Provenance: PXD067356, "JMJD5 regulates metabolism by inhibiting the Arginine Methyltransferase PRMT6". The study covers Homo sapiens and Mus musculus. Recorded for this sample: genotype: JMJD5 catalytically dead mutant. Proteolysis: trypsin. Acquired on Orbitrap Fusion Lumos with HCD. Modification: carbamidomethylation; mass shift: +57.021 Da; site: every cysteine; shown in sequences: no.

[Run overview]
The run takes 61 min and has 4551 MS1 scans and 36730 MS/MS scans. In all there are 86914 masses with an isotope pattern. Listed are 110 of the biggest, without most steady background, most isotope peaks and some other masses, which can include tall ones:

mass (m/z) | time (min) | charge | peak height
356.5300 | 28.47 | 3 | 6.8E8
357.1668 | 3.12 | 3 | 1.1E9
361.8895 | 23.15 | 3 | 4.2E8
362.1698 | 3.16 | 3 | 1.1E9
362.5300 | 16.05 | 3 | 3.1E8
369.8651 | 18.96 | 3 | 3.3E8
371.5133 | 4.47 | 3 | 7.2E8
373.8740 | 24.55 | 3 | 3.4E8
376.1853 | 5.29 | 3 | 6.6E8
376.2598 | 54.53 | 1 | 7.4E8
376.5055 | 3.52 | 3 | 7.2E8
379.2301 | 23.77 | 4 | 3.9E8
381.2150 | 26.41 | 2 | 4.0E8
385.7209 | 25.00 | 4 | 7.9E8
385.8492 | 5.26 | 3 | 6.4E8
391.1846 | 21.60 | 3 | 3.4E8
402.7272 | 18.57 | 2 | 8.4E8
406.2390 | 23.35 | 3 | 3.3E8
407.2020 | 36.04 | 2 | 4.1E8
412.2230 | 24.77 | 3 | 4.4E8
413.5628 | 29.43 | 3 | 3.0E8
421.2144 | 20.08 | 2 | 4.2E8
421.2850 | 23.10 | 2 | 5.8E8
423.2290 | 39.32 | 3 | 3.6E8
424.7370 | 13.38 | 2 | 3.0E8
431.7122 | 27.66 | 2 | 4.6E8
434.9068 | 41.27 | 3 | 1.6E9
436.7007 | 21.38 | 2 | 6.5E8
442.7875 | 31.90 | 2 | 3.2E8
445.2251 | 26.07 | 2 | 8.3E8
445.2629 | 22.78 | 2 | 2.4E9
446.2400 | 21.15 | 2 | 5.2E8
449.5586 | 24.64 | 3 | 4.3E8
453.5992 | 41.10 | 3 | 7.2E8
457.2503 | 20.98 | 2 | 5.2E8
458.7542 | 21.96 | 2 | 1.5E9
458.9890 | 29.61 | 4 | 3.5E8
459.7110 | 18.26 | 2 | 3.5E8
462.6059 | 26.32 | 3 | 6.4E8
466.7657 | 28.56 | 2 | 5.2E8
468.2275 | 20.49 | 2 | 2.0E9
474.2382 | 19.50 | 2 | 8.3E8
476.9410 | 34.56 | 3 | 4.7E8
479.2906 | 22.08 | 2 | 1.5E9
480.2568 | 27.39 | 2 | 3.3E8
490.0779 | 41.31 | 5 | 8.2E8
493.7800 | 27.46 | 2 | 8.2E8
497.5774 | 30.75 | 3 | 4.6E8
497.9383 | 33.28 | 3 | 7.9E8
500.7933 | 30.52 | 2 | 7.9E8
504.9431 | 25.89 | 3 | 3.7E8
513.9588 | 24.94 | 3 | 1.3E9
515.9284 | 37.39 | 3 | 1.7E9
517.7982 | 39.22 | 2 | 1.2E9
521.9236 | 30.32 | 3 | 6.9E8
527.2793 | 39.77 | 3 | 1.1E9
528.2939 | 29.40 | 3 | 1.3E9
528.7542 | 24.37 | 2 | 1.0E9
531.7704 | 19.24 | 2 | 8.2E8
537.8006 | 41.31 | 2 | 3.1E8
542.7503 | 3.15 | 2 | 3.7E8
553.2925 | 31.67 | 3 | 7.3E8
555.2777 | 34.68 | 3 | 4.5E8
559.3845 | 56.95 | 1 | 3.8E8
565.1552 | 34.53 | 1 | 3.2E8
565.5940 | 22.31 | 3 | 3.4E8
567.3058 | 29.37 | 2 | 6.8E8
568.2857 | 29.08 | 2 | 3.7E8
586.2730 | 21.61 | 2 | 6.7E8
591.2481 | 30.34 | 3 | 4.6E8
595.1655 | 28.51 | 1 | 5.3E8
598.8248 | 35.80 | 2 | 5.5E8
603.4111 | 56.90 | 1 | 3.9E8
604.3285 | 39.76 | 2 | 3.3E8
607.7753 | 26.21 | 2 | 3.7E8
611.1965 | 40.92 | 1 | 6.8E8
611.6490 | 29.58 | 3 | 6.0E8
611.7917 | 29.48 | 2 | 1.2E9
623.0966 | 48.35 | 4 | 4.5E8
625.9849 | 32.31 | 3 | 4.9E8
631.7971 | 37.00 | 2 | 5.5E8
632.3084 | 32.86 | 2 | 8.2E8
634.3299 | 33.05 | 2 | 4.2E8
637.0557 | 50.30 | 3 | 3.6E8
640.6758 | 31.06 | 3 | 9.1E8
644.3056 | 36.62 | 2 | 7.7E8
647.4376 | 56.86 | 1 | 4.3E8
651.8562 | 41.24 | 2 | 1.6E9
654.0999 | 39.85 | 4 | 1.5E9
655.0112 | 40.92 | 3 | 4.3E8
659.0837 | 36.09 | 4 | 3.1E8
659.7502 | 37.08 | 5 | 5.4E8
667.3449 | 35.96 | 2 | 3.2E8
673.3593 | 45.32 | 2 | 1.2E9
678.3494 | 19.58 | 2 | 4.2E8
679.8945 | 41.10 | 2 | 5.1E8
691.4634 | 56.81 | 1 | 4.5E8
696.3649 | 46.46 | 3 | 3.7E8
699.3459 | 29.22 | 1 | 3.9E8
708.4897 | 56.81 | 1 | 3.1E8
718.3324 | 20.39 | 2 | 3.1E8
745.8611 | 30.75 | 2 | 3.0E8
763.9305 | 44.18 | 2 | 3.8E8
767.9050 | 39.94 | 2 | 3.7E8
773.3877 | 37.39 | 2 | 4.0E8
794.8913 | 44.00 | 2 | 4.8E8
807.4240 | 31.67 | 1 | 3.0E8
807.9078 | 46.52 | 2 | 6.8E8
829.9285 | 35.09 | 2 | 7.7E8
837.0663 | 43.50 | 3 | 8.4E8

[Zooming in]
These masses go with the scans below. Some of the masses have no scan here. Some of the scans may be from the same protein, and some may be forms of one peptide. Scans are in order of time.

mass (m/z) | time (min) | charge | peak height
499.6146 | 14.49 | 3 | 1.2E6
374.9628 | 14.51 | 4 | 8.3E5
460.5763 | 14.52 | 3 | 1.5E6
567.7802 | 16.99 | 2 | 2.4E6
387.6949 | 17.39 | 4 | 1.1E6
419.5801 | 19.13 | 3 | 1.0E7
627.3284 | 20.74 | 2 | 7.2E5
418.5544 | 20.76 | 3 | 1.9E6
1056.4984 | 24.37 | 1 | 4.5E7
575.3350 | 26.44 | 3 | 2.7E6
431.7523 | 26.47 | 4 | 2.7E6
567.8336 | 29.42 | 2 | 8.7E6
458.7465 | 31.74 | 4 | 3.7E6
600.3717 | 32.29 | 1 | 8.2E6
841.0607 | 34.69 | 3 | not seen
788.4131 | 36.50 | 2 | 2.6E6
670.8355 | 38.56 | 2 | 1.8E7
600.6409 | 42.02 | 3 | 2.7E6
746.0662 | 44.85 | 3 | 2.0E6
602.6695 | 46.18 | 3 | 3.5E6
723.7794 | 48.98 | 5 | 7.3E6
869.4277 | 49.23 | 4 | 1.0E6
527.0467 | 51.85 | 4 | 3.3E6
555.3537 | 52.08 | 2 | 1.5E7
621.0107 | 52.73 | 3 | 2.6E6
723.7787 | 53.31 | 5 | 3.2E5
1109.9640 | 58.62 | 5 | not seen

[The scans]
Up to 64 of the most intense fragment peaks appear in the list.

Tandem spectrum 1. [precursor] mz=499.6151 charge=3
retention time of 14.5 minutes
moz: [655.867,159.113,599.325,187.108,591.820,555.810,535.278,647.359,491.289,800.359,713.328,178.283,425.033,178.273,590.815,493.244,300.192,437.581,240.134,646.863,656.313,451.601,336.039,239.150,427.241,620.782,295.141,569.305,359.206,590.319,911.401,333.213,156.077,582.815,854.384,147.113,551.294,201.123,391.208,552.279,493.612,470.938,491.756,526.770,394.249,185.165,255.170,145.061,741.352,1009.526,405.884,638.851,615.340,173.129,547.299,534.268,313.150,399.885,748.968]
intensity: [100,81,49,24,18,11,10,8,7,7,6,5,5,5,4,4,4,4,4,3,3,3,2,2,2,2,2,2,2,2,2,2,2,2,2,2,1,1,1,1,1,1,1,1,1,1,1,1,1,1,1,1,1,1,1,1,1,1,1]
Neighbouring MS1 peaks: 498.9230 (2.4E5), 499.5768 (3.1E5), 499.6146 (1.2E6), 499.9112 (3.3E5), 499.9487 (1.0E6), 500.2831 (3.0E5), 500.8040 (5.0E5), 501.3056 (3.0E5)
Hits: {"SVLSEGHQRTVRK": "98%"}
Protein: Probable cytosolic iron-sulfur protein assembly protein CIAO1 (CIAO1, O76071)
Matched peaks:
* 147.113 = y1
* 159.113 = a2
* 173.129 = int LS-CO
* 187.108 = b2
* 201.123 = int LS
* 300.192 = b3
* 394.249 = y6(2+)
* 399.885 = y10(3+)
* 437.581 = y11(3+)
* 491.289 = y8(2+)
* 493.612 = parent-H2O(3+)
* 547.299 = y9-NH3(2+)
* 555.810 = y9(2+)
* 590.319 = y10-H2O(2+)
* 590.815 = y10-NH3(2+)
* 599.325 = y10(2+)
* 646.863 = y11-H2O(2+)
* 647.359 = y11-NH3(2+)
* 655.867 = y11(2+)

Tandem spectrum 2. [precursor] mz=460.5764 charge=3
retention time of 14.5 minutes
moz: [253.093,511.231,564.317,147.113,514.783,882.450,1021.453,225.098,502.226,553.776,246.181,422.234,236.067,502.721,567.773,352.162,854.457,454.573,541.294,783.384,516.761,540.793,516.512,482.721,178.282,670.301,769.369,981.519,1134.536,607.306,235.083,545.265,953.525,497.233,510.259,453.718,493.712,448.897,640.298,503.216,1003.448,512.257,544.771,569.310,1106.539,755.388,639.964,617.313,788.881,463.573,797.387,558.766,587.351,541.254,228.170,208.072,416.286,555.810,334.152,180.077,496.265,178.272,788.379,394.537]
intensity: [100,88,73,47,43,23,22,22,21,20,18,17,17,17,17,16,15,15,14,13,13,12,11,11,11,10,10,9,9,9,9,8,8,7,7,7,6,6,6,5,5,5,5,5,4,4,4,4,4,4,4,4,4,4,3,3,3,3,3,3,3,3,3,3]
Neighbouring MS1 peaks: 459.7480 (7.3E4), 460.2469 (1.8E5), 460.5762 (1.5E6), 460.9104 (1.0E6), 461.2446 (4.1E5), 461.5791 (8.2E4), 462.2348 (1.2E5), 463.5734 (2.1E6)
Hits: {"DHVGRNNGNGLVK": "99%"}
Protein: RNA-binding protein 12 (RBM12, Q9NTZ6)
Matched peaks:
* 147.113 = y1
* 225.098 = a2
* 228.170 = y2-H2O
* 235.083 = b2-H2O
* 246.181 = y2
* 253.093 = b2
* 334.152 = b3-H2O
* 352.162 = b3
* 416.286 = y4
* 422.234 = y12(3+)
* 454.573 = parent-H2O(3+)
* 482.721 = b9(2+)
* 502.226 = b10-H2O(2+)
* 502.721 = b10-NH3(2+)
* 511.231 = b10(2+)
* 514.783 = y10(2+)
* 558.766 = b11-H2O(2+)
* 564.317 = y11(2+)
* 567.773 = b11(2+)
* 587.351 = y6
* 617.313 = b12(2+)
* 1003.448 = b10-H2O
* 1021.453 = b10
* 1106.539 = a11
* 1134.536 = b11

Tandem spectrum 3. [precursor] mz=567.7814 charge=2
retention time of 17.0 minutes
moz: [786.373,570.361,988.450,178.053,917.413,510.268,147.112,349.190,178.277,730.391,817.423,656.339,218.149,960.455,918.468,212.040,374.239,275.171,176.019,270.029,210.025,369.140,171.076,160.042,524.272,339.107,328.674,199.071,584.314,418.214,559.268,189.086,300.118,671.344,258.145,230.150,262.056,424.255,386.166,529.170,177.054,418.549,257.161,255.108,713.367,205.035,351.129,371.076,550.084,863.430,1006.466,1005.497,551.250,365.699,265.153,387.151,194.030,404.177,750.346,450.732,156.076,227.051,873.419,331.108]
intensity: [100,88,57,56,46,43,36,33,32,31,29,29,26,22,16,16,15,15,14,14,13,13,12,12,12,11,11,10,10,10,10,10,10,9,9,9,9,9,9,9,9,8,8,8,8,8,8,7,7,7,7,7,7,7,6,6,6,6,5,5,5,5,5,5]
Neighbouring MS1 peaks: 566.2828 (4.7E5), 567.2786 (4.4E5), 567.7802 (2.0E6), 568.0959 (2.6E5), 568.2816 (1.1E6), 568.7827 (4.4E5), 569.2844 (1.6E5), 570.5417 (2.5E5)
Hits: {"DRLAQSDMAK": "99%"}
Protein: Nuclear pore complex protein Nup98-Nup96 (NUP98, P52948)
Matched peaks:
* 147.112 = y1
* 218.149 = y2
* 255.108 = b2-NH3
* 349.190 = y3
* 510.268 = y9(2+)
* 551.250 = y5
* 559.268 = parent-NH3(2+)
* 584.314 = b5
* 671.344 = b6
* 750.346 = y7
* 786.373 = b7
* 863.430 = y8
* 917.413 = b8
* 960.455 = a9
* 988.450 = b9

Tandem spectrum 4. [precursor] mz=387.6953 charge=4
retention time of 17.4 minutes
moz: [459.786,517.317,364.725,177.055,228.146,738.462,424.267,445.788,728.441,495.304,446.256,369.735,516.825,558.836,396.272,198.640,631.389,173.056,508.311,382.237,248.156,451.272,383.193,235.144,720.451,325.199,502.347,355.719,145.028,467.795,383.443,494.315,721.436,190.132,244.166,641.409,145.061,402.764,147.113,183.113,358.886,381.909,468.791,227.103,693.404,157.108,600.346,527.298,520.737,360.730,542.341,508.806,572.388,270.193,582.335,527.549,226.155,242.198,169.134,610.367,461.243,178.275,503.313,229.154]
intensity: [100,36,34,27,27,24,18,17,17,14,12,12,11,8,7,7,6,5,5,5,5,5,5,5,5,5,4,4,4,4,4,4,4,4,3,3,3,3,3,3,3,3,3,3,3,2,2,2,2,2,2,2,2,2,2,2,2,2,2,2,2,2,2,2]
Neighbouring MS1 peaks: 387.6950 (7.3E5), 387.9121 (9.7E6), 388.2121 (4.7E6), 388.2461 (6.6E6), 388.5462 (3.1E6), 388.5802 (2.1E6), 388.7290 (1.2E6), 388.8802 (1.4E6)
Hits: {"RIHTGERPYMCK": "90%"}
Protein: Zinc finger protein 8 (ZNF8, P17098)
Matched peaks:
* 147.113 = y1
* 242.198 = a2
* 270.193 = b2
* 383.193 = parent-H2O(4+)
* 383.443 = parent-NH3(4+)
* 520.737 = y8(2+)

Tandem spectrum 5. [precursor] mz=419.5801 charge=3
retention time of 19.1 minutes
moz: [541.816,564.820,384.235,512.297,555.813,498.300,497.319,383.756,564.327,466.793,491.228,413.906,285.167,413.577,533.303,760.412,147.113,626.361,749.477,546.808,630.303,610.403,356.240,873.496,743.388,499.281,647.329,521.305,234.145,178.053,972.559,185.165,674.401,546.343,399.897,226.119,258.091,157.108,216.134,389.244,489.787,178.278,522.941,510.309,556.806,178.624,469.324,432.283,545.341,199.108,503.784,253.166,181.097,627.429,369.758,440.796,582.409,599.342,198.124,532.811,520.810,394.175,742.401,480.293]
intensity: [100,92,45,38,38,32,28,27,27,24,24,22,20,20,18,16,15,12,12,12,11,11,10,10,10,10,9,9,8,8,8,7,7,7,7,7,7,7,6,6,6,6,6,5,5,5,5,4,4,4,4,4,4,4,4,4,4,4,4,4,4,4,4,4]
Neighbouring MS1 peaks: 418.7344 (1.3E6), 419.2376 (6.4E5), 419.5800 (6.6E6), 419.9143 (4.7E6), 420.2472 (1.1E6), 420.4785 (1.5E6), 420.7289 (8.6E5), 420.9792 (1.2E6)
Hits: {"RQVLIRPCSK": "99%"}
Protein: Small ribosomal subunit protein uS8 (RPS15A, P62244)
Matched peaks:
* 147.113 = y1
* 216.134 = y2-H2O
* 234.145 = y2
* 258.091 = int PC
* 285.167 = b2
* 356.240 = a3
* 383.756 = b6(2+)
* 384.235 = b3
* 394.175 = y3
* 413.577 = parent-H2O(3+)
* 413.906 = parent-NH3(3+)
* 432.283 = b7(2+)
* 469.324 = a4
* 480.293 = b4-NH3
* 491.228 = y4
* 497.319 = b4
* 503.784 = b8-NH3(2+)
* 512.297 = b8(2+)
* 541.816 = y9-H2O(2+)
* 546.808 = b9-H2O(2+)
* 555.813 = b9(2+)
* 582.409 = a5
* 610.403 = b5
* 630.303 = y5-NH3
* 647.329 = y5
* 742.401 = y6-H2O
* 743.388 = y6-NH3
* 749.477 = b6-NH3
* 760.412 = y6
* 873.496 = y7
* 972.559 = y8

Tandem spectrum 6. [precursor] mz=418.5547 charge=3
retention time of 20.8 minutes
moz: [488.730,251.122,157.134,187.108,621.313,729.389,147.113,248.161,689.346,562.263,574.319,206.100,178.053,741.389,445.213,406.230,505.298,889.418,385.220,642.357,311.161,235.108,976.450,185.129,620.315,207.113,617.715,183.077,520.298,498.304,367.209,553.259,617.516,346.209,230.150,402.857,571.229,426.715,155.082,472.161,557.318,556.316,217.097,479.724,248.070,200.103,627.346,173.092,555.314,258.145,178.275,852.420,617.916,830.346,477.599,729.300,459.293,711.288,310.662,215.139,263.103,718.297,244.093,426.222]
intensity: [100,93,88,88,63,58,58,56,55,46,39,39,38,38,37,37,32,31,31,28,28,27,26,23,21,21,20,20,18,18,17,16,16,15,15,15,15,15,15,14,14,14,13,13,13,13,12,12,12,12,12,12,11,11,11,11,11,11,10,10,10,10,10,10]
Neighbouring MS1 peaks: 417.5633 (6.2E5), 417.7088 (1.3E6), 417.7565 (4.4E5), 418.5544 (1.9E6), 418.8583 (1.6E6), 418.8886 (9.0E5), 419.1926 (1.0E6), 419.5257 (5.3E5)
Hits: {"ALEAQNEIHTK": "99%"}
Protein: Unconventional myosin-Vc (MYO5C, Q9NQX4)
Matched peaks:
* 147.113 = y1
* 157.134 = a2
* 185.129 = b2
* 230.150 = y2-H2O
* 248.161 = y2
* 367.209 = y3-H2O
* 385.220 = y3
* 426.222 = y7-H2O(2+)
* 426.715 = y7-NH3(2+)
* 498.304 = y4
* 627.346 = y5
* 741.389 = y6
Likely interfering peptide: MFSCSHVSATK/3 at m/z 418.86, with y4 406.230, y5 505.298, y6 642.357, y7 729.389, y8 889.418, y9 976.450

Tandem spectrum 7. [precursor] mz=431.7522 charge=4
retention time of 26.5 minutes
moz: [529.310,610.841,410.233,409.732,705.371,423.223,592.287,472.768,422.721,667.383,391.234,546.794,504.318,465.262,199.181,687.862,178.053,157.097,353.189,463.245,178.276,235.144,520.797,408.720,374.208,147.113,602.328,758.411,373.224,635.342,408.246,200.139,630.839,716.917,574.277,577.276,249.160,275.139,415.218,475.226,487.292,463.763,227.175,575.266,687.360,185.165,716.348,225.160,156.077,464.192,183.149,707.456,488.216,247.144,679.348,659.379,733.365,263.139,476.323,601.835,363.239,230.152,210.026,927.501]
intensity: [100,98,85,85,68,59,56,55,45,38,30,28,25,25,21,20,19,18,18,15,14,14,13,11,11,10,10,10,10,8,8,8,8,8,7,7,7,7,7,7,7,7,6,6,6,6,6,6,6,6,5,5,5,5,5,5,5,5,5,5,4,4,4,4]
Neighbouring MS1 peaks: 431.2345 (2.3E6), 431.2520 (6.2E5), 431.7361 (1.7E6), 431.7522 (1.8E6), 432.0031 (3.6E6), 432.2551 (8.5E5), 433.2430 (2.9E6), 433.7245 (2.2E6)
Hits: {"KYVIYIERVQREK": "99%"}
Protein: Ribosomal protein uL24-like (RPL26L1, Q9UNX3) (or a close relative)
Matched peaks:
* 147.113 = y1
* 275.139 = b2-NH3
* 363.239 = a3
* 373.224 = b3-H2O
* 374.208 = b3-NH3
* 391.234 = b3
* 408.246 = y6(2+)
* 463.763 = y7-H2O(2+)
* 472.768 = y7(2+)
* 476.323 = a4
* 487.292 = b4-NH3
* 504.318 = b4
* 520.797 = y8-NH3(2+)
* 529.310 = y8(2+)
* 601.835 = y9-H2O(2+)
* 602.328 = y9-NH3(2+)
* 610.841 = y9(2+)
* 659.379 = y5
* 667.383 = b5
* 716.917 = y11(2+)
* 927.501 = y7-NH3

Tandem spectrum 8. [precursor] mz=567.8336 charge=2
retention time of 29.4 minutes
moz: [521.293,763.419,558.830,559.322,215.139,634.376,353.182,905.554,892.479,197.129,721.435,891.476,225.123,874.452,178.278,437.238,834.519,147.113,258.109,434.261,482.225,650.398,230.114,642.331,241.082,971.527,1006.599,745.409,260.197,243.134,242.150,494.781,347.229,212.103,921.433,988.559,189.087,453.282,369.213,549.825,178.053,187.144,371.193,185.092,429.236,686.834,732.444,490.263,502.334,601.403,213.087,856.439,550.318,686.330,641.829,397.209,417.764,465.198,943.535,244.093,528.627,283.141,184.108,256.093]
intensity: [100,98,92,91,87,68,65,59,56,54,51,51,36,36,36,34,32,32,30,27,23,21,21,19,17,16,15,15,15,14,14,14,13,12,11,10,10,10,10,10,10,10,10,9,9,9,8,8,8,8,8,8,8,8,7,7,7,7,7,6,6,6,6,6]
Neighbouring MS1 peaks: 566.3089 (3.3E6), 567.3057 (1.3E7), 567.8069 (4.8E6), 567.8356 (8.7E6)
Hits: {"QTALASRFLK": "99%"}
Protein: Eukaryotic translation initiation factor 3 subunit C-like protein (EIF3CL, B5ME19) (or a close relative)
Matched peaks:
* 147.113 = y1
* 212.103 = b2-H2O
* 213.087 = b2-NH3
* 230.114 = b2
* 260.197 = y2
* 283.141 = b3-H2O
* 397.209 = b4-NH3
* 417.764 = y7(2+)
* 429.236 = b8-H2O(2+)
* 453.282 = y8(2+)
* 494.781 = b9(2+)
* 558.830 = parent-H2O(2+)
* 559.322 = parent-NH3(2+)
* 650.398 = y5
* 721.435 = y6
* 834.519 = y7
* 905.554 = y8
* 971.527 = b9-NH3
* 988.559 = b9
* 1006.599 = y9
Likely interfering peptide: ELQELSSSIK/2 at m/z 567.31, with b2 243.134, y3 347.229, b3 371.193, y4 434.261, y5 521.293, y6 634.376, y7 763.419, y8 891.476

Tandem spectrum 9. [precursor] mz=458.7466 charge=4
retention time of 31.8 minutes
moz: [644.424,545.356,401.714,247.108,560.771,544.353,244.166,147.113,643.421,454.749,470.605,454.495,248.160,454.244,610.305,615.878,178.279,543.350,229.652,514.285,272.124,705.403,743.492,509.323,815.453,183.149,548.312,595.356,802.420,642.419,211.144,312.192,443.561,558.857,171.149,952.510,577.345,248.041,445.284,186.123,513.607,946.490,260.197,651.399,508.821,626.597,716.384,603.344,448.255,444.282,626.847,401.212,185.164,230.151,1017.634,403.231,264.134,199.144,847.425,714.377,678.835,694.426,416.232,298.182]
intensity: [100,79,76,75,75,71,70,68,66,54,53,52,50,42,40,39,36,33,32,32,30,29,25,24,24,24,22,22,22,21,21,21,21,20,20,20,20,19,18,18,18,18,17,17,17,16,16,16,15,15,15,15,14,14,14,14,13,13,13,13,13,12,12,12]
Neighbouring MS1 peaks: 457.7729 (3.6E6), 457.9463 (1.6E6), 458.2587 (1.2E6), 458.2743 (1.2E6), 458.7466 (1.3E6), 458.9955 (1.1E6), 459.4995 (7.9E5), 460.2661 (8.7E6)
Hits: {"QYMGNRFIQVHPITK": "85%", "other": "15%"}
Protein: RNA-binding protein 12 (RBM12, Q9NTZ6)
Matched peaks:
* 147.113 = y1
* 229.652 = y4(2+)
* 230.151 = y2-H2O
* 248.160 = y2
* 264.134 = a2
* 298.182 = y5(2+)
* 312.192 = int PIT
* 403.231 = y7-NH3(2+)
* 454.244 = parent-H2O(4+)
* 454.495 = parent-H2O(4+)+i
* 454.749 = parent-H2O(4+)+2i
* 470.605 = y12(3+)
* 514.285 = y13(3+)
* 560.771 = b9-H2O(2+)
* 577.345 = y5-H2O
* 595.356 = y5
* 610.305 = b10-H2O(2+)
* 678.835 = b11-H2O(2+)
* 694.426 = y6
* 705.403 = y12(2+)

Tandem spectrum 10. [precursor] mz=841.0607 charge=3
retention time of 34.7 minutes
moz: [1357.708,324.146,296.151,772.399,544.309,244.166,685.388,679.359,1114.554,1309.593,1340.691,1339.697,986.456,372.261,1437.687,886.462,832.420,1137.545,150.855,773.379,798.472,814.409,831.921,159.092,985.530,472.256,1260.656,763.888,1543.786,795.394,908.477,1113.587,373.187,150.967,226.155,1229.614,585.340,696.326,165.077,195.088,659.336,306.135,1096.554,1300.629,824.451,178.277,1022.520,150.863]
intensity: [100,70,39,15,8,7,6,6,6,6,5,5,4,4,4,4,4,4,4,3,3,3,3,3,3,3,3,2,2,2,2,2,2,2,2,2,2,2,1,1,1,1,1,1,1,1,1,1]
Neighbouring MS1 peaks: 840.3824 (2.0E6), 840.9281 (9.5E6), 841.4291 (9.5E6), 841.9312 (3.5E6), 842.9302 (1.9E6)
Hits: {"GPSCVRSPISTDECSIQELEQK isolated at M+1": "40%", "QNDLGGCNGTSSM(+15.99)AVIKDYYALK": "20%", "other": "40%"}
Protein: Leucine zipper putative tumor suppressor 1 (LZTS1, Q9Y250), if the peptide is right
Matched peaks (top candidate): none made

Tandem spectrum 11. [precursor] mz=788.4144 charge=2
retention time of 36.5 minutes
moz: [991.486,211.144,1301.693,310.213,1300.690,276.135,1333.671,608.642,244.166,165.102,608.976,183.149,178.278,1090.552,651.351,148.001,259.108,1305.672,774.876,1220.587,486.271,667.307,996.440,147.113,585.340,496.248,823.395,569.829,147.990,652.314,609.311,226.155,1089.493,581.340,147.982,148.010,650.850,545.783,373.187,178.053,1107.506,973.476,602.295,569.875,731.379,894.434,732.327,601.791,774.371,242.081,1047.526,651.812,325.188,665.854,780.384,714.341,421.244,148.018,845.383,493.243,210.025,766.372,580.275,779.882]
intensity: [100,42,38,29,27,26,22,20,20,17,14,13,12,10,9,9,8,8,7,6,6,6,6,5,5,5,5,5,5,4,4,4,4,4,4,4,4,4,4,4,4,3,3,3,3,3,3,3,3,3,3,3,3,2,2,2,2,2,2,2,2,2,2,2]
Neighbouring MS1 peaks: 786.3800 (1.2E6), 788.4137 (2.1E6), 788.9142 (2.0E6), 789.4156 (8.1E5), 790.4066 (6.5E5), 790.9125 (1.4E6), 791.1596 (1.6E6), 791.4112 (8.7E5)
Hits: {"FQPLVPAGVSSSQMK": "99%"}
Protein: Kinesin-like protein KIF3C (KIF3C, O14782)
Matched peaks:
* 147.113 = y1
* 259.108 = b2-NH3
* 276.135 = b2
* 310.213 = int PLV
* 325.188 = int VPAG
* 373.187 = b3
* 486.271 = b4
* 493.243 = y4
* 496.248 = y10(2+)
* 545.783 = y11(2+)
* 580.275 = y5
* 585.340 = b5
* 650.850 = y13(2+)
* 667.307 = y6
* 766.372 = y7
* 823.395 = y8
* 894.434 = y9
* 973.476 = y10-H2O
* 991.486 = y10
* 1090.552 = y11
* 1300.690 = y13
* 1301.693 = y13+i

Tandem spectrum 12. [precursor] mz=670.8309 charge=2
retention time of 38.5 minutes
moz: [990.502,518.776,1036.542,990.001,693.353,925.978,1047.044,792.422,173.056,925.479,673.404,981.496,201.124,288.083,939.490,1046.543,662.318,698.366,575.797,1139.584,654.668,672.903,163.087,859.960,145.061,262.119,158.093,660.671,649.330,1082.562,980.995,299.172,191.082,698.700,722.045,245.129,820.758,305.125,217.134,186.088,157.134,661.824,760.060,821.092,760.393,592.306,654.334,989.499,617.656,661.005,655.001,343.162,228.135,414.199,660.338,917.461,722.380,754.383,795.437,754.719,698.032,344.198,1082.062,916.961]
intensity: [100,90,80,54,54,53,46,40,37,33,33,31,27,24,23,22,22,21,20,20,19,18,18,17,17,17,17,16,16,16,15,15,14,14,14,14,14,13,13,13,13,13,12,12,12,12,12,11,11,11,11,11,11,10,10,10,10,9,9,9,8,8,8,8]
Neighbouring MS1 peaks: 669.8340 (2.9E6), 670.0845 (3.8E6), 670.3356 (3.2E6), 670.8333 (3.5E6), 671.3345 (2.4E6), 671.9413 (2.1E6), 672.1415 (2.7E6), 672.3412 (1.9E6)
Hits: {"(+43.01)-FNPFVTSDRSK": "85%", "other": "15%"}
Protein: Ribosomal protein uL24-like (RPL26L1, Q9UNX3) (or a close relative)
Matched peaks:
* 163.087 = a1
* 191.082 = b1
* 305.125 = b2
* 344.198 = int PFV
* 518.776 = y9(2+)
* 575.797 = y10(2+)
* 592.306 = y5
* 661.824 = parent-H2O(2+)
* 662.318 = parent-NH3(2+)
* 693.353 = y6
* 792.422 = y7
* 939.490 = y8
* 1036.542 = y9

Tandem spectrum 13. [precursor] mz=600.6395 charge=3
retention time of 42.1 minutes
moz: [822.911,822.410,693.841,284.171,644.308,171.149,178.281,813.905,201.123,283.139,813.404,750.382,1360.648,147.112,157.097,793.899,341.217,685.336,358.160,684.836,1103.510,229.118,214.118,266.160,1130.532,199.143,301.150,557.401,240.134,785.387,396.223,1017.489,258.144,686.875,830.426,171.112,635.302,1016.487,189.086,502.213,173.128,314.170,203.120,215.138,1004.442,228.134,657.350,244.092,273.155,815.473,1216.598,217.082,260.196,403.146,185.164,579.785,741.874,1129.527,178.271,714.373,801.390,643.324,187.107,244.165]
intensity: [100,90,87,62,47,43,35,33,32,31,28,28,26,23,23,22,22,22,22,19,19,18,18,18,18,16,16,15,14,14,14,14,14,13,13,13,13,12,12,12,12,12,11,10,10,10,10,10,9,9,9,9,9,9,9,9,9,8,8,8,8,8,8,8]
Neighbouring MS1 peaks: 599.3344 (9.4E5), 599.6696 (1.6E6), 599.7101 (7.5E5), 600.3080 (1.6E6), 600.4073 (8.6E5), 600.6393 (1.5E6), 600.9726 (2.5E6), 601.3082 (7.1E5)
Hits: {"(+43.01)-LGSLVENNERVFDHK": "85%", "other": "15%"}
Protein: Eukaryotic translation initiation factor 3 subunit C-like protein (EIF3CL, B5ME19) (or a close relative)
Matched peaks:
* 147.112 = y1
* 157.097 = b1
* 173.128 = int SL-CO
* 201.123 = int SL
* 214.118 = b2
* 229.118 = int VE
* 240.134 = int GSL-H2O
* 244.092 = int EN
* 258.144 = int GSL
* 266.160 = y2-H2O
* 273.155 = a3
* 283.139 = b3-H2O
* 284.171 = y2
* 301.150 = b3
* 396.223 = b4-H2O
* 579.785 = y9(2+)
* 635.302 = y10-H2O(2+)
* 644.308 = y10(2+)
* 684.836 = y11-H2O(2+)
* 685.336 = y11-H2O(2+)+i
* 693.841 = y11(2+)
* 741.874 = y12-NH3(2+)
* 750.382 = y12(2+)
* 785.387 = y13-NH3(2+)
* 793.899 = y13(2+)
* 813.404 = y14-H2O(2+)
* 813.905 = y14-H2O(2+)+i
* 822.410 = y14(2+)
* 822.911 = y14(2+)+i

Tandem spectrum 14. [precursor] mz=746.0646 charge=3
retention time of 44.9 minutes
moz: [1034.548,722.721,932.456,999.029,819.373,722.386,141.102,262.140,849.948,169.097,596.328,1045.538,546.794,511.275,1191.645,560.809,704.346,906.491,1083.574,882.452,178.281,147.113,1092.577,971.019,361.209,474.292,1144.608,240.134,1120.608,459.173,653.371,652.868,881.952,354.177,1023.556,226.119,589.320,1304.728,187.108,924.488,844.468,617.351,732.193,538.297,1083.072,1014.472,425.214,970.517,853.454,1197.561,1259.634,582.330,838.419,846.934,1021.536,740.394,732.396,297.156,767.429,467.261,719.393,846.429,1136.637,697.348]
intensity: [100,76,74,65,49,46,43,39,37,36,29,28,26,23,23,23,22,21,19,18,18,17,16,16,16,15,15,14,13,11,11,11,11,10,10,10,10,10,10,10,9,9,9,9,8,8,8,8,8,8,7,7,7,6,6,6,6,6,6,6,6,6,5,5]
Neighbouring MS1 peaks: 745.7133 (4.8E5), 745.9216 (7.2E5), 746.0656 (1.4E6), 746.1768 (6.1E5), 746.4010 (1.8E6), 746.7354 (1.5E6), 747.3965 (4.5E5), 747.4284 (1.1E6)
Hits: {"APAGQLPRSVDVILDDDLVDK": "99%"}
Protein: DNA replication licensing factor MCM3 (MCM3, P25205)
Matched peaks:
* 141.102 = a2
* 147.113 = y1
* 169.097 = b2
* 187.108 = int SV
* 226.119 = int PAG
* 240.134 = b3
* 262.140 = y2
* 297.156 = b4
* 354.177 = int PAGQ
* 361.209 = y3
* 425.214 = b5
* 459.173 = int LDDD
* 467.261 = int PAGQL
* 474.292 = y4
* 538.297 = b6
* 546.794 = b11(2+)
* 589.320 = y5
* 596.328 = b12(2+)
* 652.868 = b13(2+)
* 653.371 = b13(2+)+i
* 704.346 = y6
* 722.386 = y20(3+)
* 722.721 = y20(3+)+i
* 740.394 = parent-NH3(3+)
* 819.373 = y7
* 849.948 = y15(2+)
* 881.952 = b17(2+)
* 882.452 = b17(2+)+i
* 906.491 = y16(2+)
* 932.456 = y8
* 970.517 = y17(2+)
* 971.019 = y17(2+)+i
* 999.029 = y18(2+)
* 1034.548 = y19(2+)
* 1045.538 = y9
* 1083.072 = y20(2+)
* 1083.574 = y20(2+)+i
* 1092.577 = b11
* 1144.608 = y10
* 1191.645 = b12
* 1259.634 = y11
* 1304.728 = b13

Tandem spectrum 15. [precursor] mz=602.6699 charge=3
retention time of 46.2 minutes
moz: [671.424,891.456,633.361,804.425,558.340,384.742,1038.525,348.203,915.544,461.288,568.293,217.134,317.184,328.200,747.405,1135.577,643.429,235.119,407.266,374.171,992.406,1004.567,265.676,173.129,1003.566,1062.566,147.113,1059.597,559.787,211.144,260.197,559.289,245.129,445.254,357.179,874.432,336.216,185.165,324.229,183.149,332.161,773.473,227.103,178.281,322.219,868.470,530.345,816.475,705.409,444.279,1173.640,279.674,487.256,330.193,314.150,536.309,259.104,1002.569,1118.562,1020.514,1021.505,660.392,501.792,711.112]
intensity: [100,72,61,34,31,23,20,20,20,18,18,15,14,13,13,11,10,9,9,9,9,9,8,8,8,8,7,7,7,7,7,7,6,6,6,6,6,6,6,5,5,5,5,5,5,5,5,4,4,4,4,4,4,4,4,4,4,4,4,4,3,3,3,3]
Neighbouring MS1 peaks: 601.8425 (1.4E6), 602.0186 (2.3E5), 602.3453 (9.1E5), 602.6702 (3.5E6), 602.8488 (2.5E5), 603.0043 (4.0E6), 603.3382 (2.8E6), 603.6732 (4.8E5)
Hits: {"LPHPILPFSGNPEFLK": "99%"}
Protein: FYVE, RhoGEF and PH domain-containing protein 6 (FGD6, Q6ZV73)
Matched peaks:
* 147.113 = y1
* 183.149 = a2
* 211.144 = b2
* 217.134 = int PF-CO
* 227.103 = int PE
* 235.119 = int PH
* 245.129 = int PF
* 259.104 = int SGN
* 260.197 = y2
* 279.674 = b5(2+)
* 314.150 = int PFS-H2O
* 317.184 = y5(2+)
* 324.229 = int PIL
* 330.193 = b3-H2O
* 332.161 = int PFS
* 336.216 = b6(2+)
* 348.203 = b3
* 374.171 = int PEF
* 384.742 = b7(2+)
* 407.266 = y3
* 445.254 = b4
* 461.288 = int HPIL
* 487.256 = int PEFL
* 501.792 = b9(2+)
* 530.345 = a5
* 536.309 = y4
* 558.340 = b5
* 559.289 = y10-H2O(2+)
* 559.787 = y10-H2O(2+)+i
* 568.293 = y10(2+)
* 633.361 = y5
* 643.429 = a6
* 671.424 = b6
* 747.405 = y6
* 804.425 = y7
* 874.432 = y8-NH3
* 891.456 = y8
* 915.544 = b8
* 1002.569 = b9
* 1020.514 = y9-H2O
* 1021.505 = y9-NH3
* 1038.525 = y9
* 1059.597 = b10
* 1118.562 = y10-NH3
* 1135.577 = y10
* 1173.640 = b11

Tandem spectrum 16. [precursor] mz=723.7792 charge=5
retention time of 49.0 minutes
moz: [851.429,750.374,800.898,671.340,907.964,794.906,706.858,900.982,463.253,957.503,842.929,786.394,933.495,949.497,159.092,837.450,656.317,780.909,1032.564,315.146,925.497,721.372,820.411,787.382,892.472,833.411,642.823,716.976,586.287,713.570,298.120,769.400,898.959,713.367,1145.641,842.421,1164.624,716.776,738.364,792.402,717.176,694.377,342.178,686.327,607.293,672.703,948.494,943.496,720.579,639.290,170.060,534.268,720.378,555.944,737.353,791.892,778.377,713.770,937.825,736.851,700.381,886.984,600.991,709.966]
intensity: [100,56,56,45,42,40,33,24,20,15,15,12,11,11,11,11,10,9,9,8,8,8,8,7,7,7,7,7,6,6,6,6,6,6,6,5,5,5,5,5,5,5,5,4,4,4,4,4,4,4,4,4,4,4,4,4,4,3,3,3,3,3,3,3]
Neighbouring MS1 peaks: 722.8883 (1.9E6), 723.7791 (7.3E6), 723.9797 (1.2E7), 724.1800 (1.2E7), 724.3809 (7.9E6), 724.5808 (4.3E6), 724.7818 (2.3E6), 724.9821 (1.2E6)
Hits: {"WQNNLLPSRQFGFIVLTTSAGIMDHEEARRK": "99%"}
Protein: Small ribosomal subunit protein uS8 (RPS15A, P62244)
Matched peaks:
* 159.092 = imm(W)
* 298.120 = b2-NH3
* 315.146 = b2
* 342.178 = int NNL
* 463.253 = y7(2+)
* 534.268 = y14(3+)
* 586.287 = y9(2+)
* 639.290 = b5-NH3
* 642.823 = y10(2+)
* 656.317 = b5
* 671.340 = y11(2+)
* 706.858 = y12(2+)
* 720.378 = parent-NH3(5+)
* 720.579 = parent-NH3(5+)+i
* 721.372 = b12(2+)
* 750.374 = y13(2+)
* 769.400 = b6
* 786.394 = b13-NH3(2+)
* 791.892 = y14-H2O(2+)
* 794.906 = b13(2+)
* 800.898 = y14(2+)
* 842.421 = y15-H2O(2+)
* 842.929 = b14-NH3(2+)
* 851.429 = y15(2+)
* 892.472 = b15-NH3(2+)
* 898.959 = y16-H2O(2+)
* 900.982 = b15(2+)
* 907.964 = y16(2+)
* 925.497 = y7
* 948.494 = y17-H2O(2+)
* 949.497 = y25(3+)
* 957.503 = y17(2+)

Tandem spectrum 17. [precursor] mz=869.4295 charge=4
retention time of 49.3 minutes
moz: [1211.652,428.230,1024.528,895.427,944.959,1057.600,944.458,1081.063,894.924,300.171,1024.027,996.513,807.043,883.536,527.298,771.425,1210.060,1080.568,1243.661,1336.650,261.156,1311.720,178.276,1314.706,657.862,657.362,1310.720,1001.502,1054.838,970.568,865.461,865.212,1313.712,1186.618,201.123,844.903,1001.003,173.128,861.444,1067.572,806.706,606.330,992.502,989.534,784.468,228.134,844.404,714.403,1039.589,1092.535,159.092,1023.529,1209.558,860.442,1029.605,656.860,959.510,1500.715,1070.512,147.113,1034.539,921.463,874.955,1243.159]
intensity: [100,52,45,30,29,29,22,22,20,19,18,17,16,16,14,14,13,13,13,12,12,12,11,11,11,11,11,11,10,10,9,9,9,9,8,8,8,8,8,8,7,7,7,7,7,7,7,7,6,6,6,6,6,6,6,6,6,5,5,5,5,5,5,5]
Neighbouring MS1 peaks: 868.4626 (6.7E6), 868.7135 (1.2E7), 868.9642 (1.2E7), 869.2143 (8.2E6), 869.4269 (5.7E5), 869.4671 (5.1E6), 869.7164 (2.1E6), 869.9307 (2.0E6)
Hits: {"VTISNRLVSSPCCIVTSTYGWTANMERIMK": "90%"}
Protein: Heat shock protein HSP 90-beta (HSP90AB1, P08238)
Matched peaks:
* 147.113 = y1
* 159.092 = imm(W)
* 173.128 = a2
* 201.123 = b2
* 784.468 = b7
* 806.706 = y20(3+)
* 807.043 = y20(3+)+i
* 844.404 = y14(2+)
* 844.903 = y14(2+)+i
* 883.536 = b8
* 894.924 = y15(2+)
* 895.427 = y15(2+)+i
* 921.463 = y7
* 944.458 = y16(2+)
* 944.959 = y16(2+)+i
* 970.568 = b9
* 992.502 = y8
* 1001.003 = y17(2+)
* 1001.502 = y17(2+)+i
* 1029.605 = a10
* 1039.589 = b10-H2O
* 1057.600 = b10
* 1209.558 = y20(2+)
* 1210.060 = y20(2+)+i
* 1336.650 = y11

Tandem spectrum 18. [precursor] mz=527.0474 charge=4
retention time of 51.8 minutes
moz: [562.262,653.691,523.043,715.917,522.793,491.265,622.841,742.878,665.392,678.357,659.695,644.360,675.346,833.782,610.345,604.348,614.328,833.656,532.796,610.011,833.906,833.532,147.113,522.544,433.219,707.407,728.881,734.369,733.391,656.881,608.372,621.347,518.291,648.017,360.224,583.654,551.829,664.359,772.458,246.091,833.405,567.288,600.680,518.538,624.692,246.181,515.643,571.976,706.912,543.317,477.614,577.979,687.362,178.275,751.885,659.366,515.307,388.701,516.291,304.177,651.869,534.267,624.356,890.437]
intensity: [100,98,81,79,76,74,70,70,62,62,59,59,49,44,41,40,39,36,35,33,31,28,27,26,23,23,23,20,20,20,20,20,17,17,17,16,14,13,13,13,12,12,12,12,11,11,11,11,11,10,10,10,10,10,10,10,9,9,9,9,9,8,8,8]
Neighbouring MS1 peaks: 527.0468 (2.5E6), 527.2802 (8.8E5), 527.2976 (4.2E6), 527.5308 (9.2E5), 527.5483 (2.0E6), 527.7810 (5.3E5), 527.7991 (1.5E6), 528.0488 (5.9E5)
Hits: {"RFEELTNLIRTIRNAMK": "99%"}
Protein: Eukaryotic translation initiation factor 3 subunit C-like protein (EIF3CL, B5ME19) (or a close relative)
Matched peaks:
* 147.113 = y1
* 304.177 = b2
* 388.701 = b6(2+)
* 433.219 = b3
* 477.614 = y12(3+)
* 515.307 = y13(3+)
* 515.643 = y13(3+)+i
* 522.544 = parent-H2O(4+)
* 522.793 = parent-NH3(4+)
* 523.043 = parent-NH3(4+)+i
* 534.267 = a4
* 543.317 = y9-NH3(2+)
* 551.829 = y9(2+)
* 562.262 = b4
* 608.372 = y10(2+)
* 610.011 = b15(3+)
* 610.345 = b15(3+)+i
* 653.691 = b16(3+)
* 656.881 = y11-NH3(2+)
* 665.392 = y11(2+)
* 675.346 = b5
* 706.912 = y12-H2O(2+)
* 707.407 = y12-NH3(2+)
* 715.917 = y12(2+)
* 772.458 = y13(2+)
* 890.437 = b7

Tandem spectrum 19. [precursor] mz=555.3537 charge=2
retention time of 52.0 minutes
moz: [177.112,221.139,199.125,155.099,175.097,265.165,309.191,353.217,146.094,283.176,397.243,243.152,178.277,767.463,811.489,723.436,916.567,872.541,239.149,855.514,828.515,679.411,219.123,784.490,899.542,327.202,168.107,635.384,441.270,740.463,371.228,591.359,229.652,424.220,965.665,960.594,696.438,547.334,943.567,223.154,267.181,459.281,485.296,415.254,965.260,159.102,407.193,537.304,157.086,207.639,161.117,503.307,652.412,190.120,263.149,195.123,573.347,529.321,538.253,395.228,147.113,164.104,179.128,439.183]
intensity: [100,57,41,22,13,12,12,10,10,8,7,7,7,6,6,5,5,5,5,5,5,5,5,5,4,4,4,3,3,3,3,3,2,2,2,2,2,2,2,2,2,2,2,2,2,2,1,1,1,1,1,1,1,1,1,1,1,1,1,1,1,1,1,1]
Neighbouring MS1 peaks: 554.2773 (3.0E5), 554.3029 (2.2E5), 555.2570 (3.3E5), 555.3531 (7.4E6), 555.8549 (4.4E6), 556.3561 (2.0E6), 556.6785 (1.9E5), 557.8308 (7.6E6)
Hits: not identified

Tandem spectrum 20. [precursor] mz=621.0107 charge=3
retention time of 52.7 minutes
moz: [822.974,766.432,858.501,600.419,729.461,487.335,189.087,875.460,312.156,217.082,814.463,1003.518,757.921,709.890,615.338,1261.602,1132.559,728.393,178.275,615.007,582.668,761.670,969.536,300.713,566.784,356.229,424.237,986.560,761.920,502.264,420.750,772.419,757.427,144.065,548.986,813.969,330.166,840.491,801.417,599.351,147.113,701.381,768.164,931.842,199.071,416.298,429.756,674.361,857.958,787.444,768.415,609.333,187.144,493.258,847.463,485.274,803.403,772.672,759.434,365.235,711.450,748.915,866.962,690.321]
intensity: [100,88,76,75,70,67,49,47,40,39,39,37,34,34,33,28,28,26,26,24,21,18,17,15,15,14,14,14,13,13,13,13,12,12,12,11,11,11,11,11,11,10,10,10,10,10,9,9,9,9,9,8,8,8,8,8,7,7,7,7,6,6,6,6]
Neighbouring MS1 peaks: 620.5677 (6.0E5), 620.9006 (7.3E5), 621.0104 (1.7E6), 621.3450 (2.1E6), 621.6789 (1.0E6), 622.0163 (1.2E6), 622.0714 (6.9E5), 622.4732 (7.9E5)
Hits: {"DTLLREFQEEIARLK": "99%"}
Protein: Kinesin-like protein KIF3C (KIF3C, O14782)
Matched peaks:
* 147.113 = y1
* 189.087 = a2
* 199.071 = b2-H2O
* 217.082 = b2
* 300.713 = y5(2+)
* 312.156 = b3-H2O
* 330.166 = b3
* 356.229 = y6-H2O(2+)
* 365.235 = y6(2+)
* 416.298 = y3
* 420.750 = y7-H2O(2+)
* 429.756 = y7(2+)
* 485.274 = y8-NH3(2+)
* 487.335 = y4
* 493.258 = b8-H2O(2+)
* 502.264 = b8(2+)
* 548.986 = y13(3+)
* 566.784 = b9(2+)
* 582.668 = y14(3+)
* 599.351 = b5
* 600.419 = y5
* 615.007 = parent-H2O(3+)
* 615.338 = parent-NH3(3+)
* 701.381 = y11-NH3(2+)
* 709.890 = y11(2+)
* 711.450 = y6-H2O
* 728.393 = b6
* 729.461 = y6
* 757.427 = y12-H2O(2+)
* 757.921 = y12-NH3(2+)
* 766.432 = y12(2+)
* 801.417 = b13(2+)
* 813.969 = y13-H2O(2+)
* 814.463 = y13-NH3(2+)
* 822.974 = y13(2+)
* 840.491 = y7-H2O
* 847.463 = a7
* 857.958 = b14(2+)
* 858.501 = y7
* 875.460 = b7
* 969.536 = y8-NH3
* 986.560 = y8
* 1003.518 = b8
* 1132.559 = b9
* 1261.602 = b10

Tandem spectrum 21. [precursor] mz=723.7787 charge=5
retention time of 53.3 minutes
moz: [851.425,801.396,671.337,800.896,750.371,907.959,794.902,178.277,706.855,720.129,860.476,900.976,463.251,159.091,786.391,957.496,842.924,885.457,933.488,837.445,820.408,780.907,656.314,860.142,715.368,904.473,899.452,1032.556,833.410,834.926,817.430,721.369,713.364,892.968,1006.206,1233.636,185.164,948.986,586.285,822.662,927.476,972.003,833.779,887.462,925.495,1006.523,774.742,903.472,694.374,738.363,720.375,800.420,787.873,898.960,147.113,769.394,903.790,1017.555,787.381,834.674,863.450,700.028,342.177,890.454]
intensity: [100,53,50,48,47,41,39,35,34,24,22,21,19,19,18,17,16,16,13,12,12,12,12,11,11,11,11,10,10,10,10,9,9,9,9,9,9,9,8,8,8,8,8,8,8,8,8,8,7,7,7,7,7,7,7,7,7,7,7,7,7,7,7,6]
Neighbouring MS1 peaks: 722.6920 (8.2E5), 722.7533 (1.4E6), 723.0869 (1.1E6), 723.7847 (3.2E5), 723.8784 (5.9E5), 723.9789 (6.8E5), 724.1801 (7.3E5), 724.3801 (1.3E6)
The same precursor as scan 16, but 4 min later. The peaks in common include scan 16's y9(2+), y11(2+), y12(2+), y13(2+), y14(2+), y15(2+), y16(2+) and y17(2+).
Hits: {"WQNNLLPSRQFGFIVLTTSAGIMDHEEARRK": "90%"}
Protein: Small ribosomal subunit protein uS8 (RPS15A, P62244)
Matched peaks:
* 147.113 = y1
* 159.091 = imm(W)
* 342.177 = int NNL
* 463.251 = y7(2+)
* 586.285 = y9(2+)
* 656.314 = b5
* 671.337 = y11(2+)
* 706.855 = y12(2+)
* 720.375 = parent-NH3(5+)
* 721.369 = b12(2+)
* 750.371 = y13(2+)
* 769.394 = b6
* 786.391 = b13-NH3(2+)
* 794.902 = b13(2+)
* 800.896 = y14(2+)
* 801.396 = y14(2+)+i
* 842.924 = b14-NH3(2+)
* 851.425 = y15(2+)
* 898.960 = y16-H2O(2+)
* 899.452 = y16-NH3(2+)
* 900.976 = b15(2+)
* 904.473 = parent(4+)
* 907.959 = y16(2+)
* 925.495 = y7
* 948.986 = y17-NH3(2+)
* 957.496 = y17(2+)

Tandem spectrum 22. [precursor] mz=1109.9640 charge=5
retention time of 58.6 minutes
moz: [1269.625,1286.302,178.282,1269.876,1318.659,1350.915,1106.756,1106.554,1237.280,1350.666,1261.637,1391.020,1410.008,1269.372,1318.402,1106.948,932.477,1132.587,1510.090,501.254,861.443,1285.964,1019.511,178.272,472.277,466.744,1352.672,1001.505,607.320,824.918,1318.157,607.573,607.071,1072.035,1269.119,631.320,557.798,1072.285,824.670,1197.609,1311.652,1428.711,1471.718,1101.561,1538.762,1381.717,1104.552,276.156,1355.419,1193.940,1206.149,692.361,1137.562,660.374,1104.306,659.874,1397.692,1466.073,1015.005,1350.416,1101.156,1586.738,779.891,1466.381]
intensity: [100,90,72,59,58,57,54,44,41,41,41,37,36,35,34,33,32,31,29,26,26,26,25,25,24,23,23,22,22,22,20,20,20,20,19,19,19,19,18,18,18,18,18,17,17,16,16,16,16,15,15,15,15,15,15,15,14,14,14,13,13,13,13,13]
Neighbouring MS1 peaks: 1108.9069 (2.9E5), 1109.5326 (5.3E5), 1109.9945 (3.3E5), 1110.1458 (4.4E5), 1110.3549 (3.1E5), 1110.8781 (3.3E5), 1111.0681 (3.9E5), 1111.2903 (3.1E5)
Hits: no reliable match

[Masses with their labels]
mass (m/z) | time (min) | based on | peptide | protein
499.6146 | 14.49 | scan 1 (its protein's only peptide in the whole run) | SVLSEGHQRTVRK | CIAO1 (rests on one peptide)
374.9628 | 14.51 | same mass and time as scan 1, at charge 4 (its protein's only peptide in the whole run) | SVLSEGHQRTVRK | CIAO1 (rests on one peptide)
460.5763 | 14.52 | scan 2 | DHVGRNNGNGLVK | RBM12
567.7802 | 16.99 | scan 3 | DRLAQSDMAK | NUP98
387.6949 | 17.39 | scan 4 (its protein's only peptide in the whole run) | RIHTGERPYMCK | ZNF8 (rests on one peptide)
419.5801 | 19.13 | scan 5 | RQVLIRPCSK | RPS15A
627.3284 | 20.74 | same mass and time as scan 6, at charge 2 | ALEAQNEIHTK | MYO5C
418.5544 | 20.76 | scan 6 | ALEAQNEIHTK | MYO5C
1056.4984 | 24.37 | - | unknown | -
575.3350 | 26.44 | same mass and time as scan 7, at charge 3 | KYVIYIERVQREK | RPL26L1 (or a close relative)
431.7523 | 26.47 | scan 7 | KYVIYIERVQREK | RPL26L1 (or a close relative)
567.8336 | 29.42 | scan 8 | QTALASRFLK | EIF3CL (or a close relative)
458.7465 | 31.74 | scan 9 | QYMGNRFIQVHPITK | RBM12
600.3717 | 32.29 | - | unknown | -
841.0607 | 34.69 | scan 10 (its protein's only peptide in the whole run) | GPSCVRSPISTDECSIQELEQK isolated at M+1 (only a guess) | LZTS1, if the peptide is right (rests on one peptide)
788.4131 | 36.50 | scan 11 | FQPLVPAGVSSSQMK | KIF3C
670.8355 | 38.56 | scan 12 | (+43.01)-FNPFVTSDRSK | RPL26L1 (or a close relative)
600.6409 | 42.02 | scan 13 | (+43.01)-LGSLVENNERVFDHK | EIF3CL (or a close relative)
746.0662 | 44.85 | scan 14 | APAGQLPRSVDVILDDDLVDK | MCM3
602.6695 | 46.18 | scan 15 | LPHPILPFSGNPEFLK | FGD6
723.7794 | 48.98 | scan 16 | WQNNLLPSRQFGFIVLTTSAGIMDHEEARRK | RPS15A
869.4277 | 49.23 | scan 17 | VTISNRLVSSPCCIVTSTYGWTANMERIMK | HSP90AB1
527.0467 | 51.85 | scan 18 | RFEELTNLIRTIRNAMK | EIF3CL (or a close relative)
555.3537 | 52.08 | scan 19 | unknown | -
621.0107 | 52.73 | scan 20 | DTLLREFQEEIARLK | KIF3C
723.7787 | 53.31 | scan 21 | WQNNLLPSRQFGFIVLTTSAGIMDHEEARRK | RPS15A
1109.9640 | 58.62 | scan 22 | unknown | -

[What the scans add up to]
- Scans 2 and 9: 2 peptides of RNA-binding protein 12 (RBM12, Q9NTZ6). These scans cover residues 337-349 and 493-507 of its 932 residues.
- Scans 5, 16 and 21: 2 peptides of Small ribosomal subunit protein uS8 (RPS15A, P62244). These scans cover residues 23-32 and 89-119 of its 130 residues.
- Scans 7 and 12: 2 peptides of Ribosomal protein uL24-like (RPL26L1, Q9UNX3). These scans cover residues 3-13 and 77-89 of its 145 residues. Each could also come from a close relative.
- Scans 8, 13 and 18: 3 peptides of Eukaryotic translation initiation factor 3 subunit C-like protein (EIF3CL, B5ME19). These scans cover residues 56-72, 249-258 and 864-878 of its 914 residues. Each could also come from a close relative.
- Scans 11 and 20: 2 peptides of Kinesin-like protein KIF3C (KIF3C, O14782). These scans cover residues 377-391 and 661-675 of its 793 residues.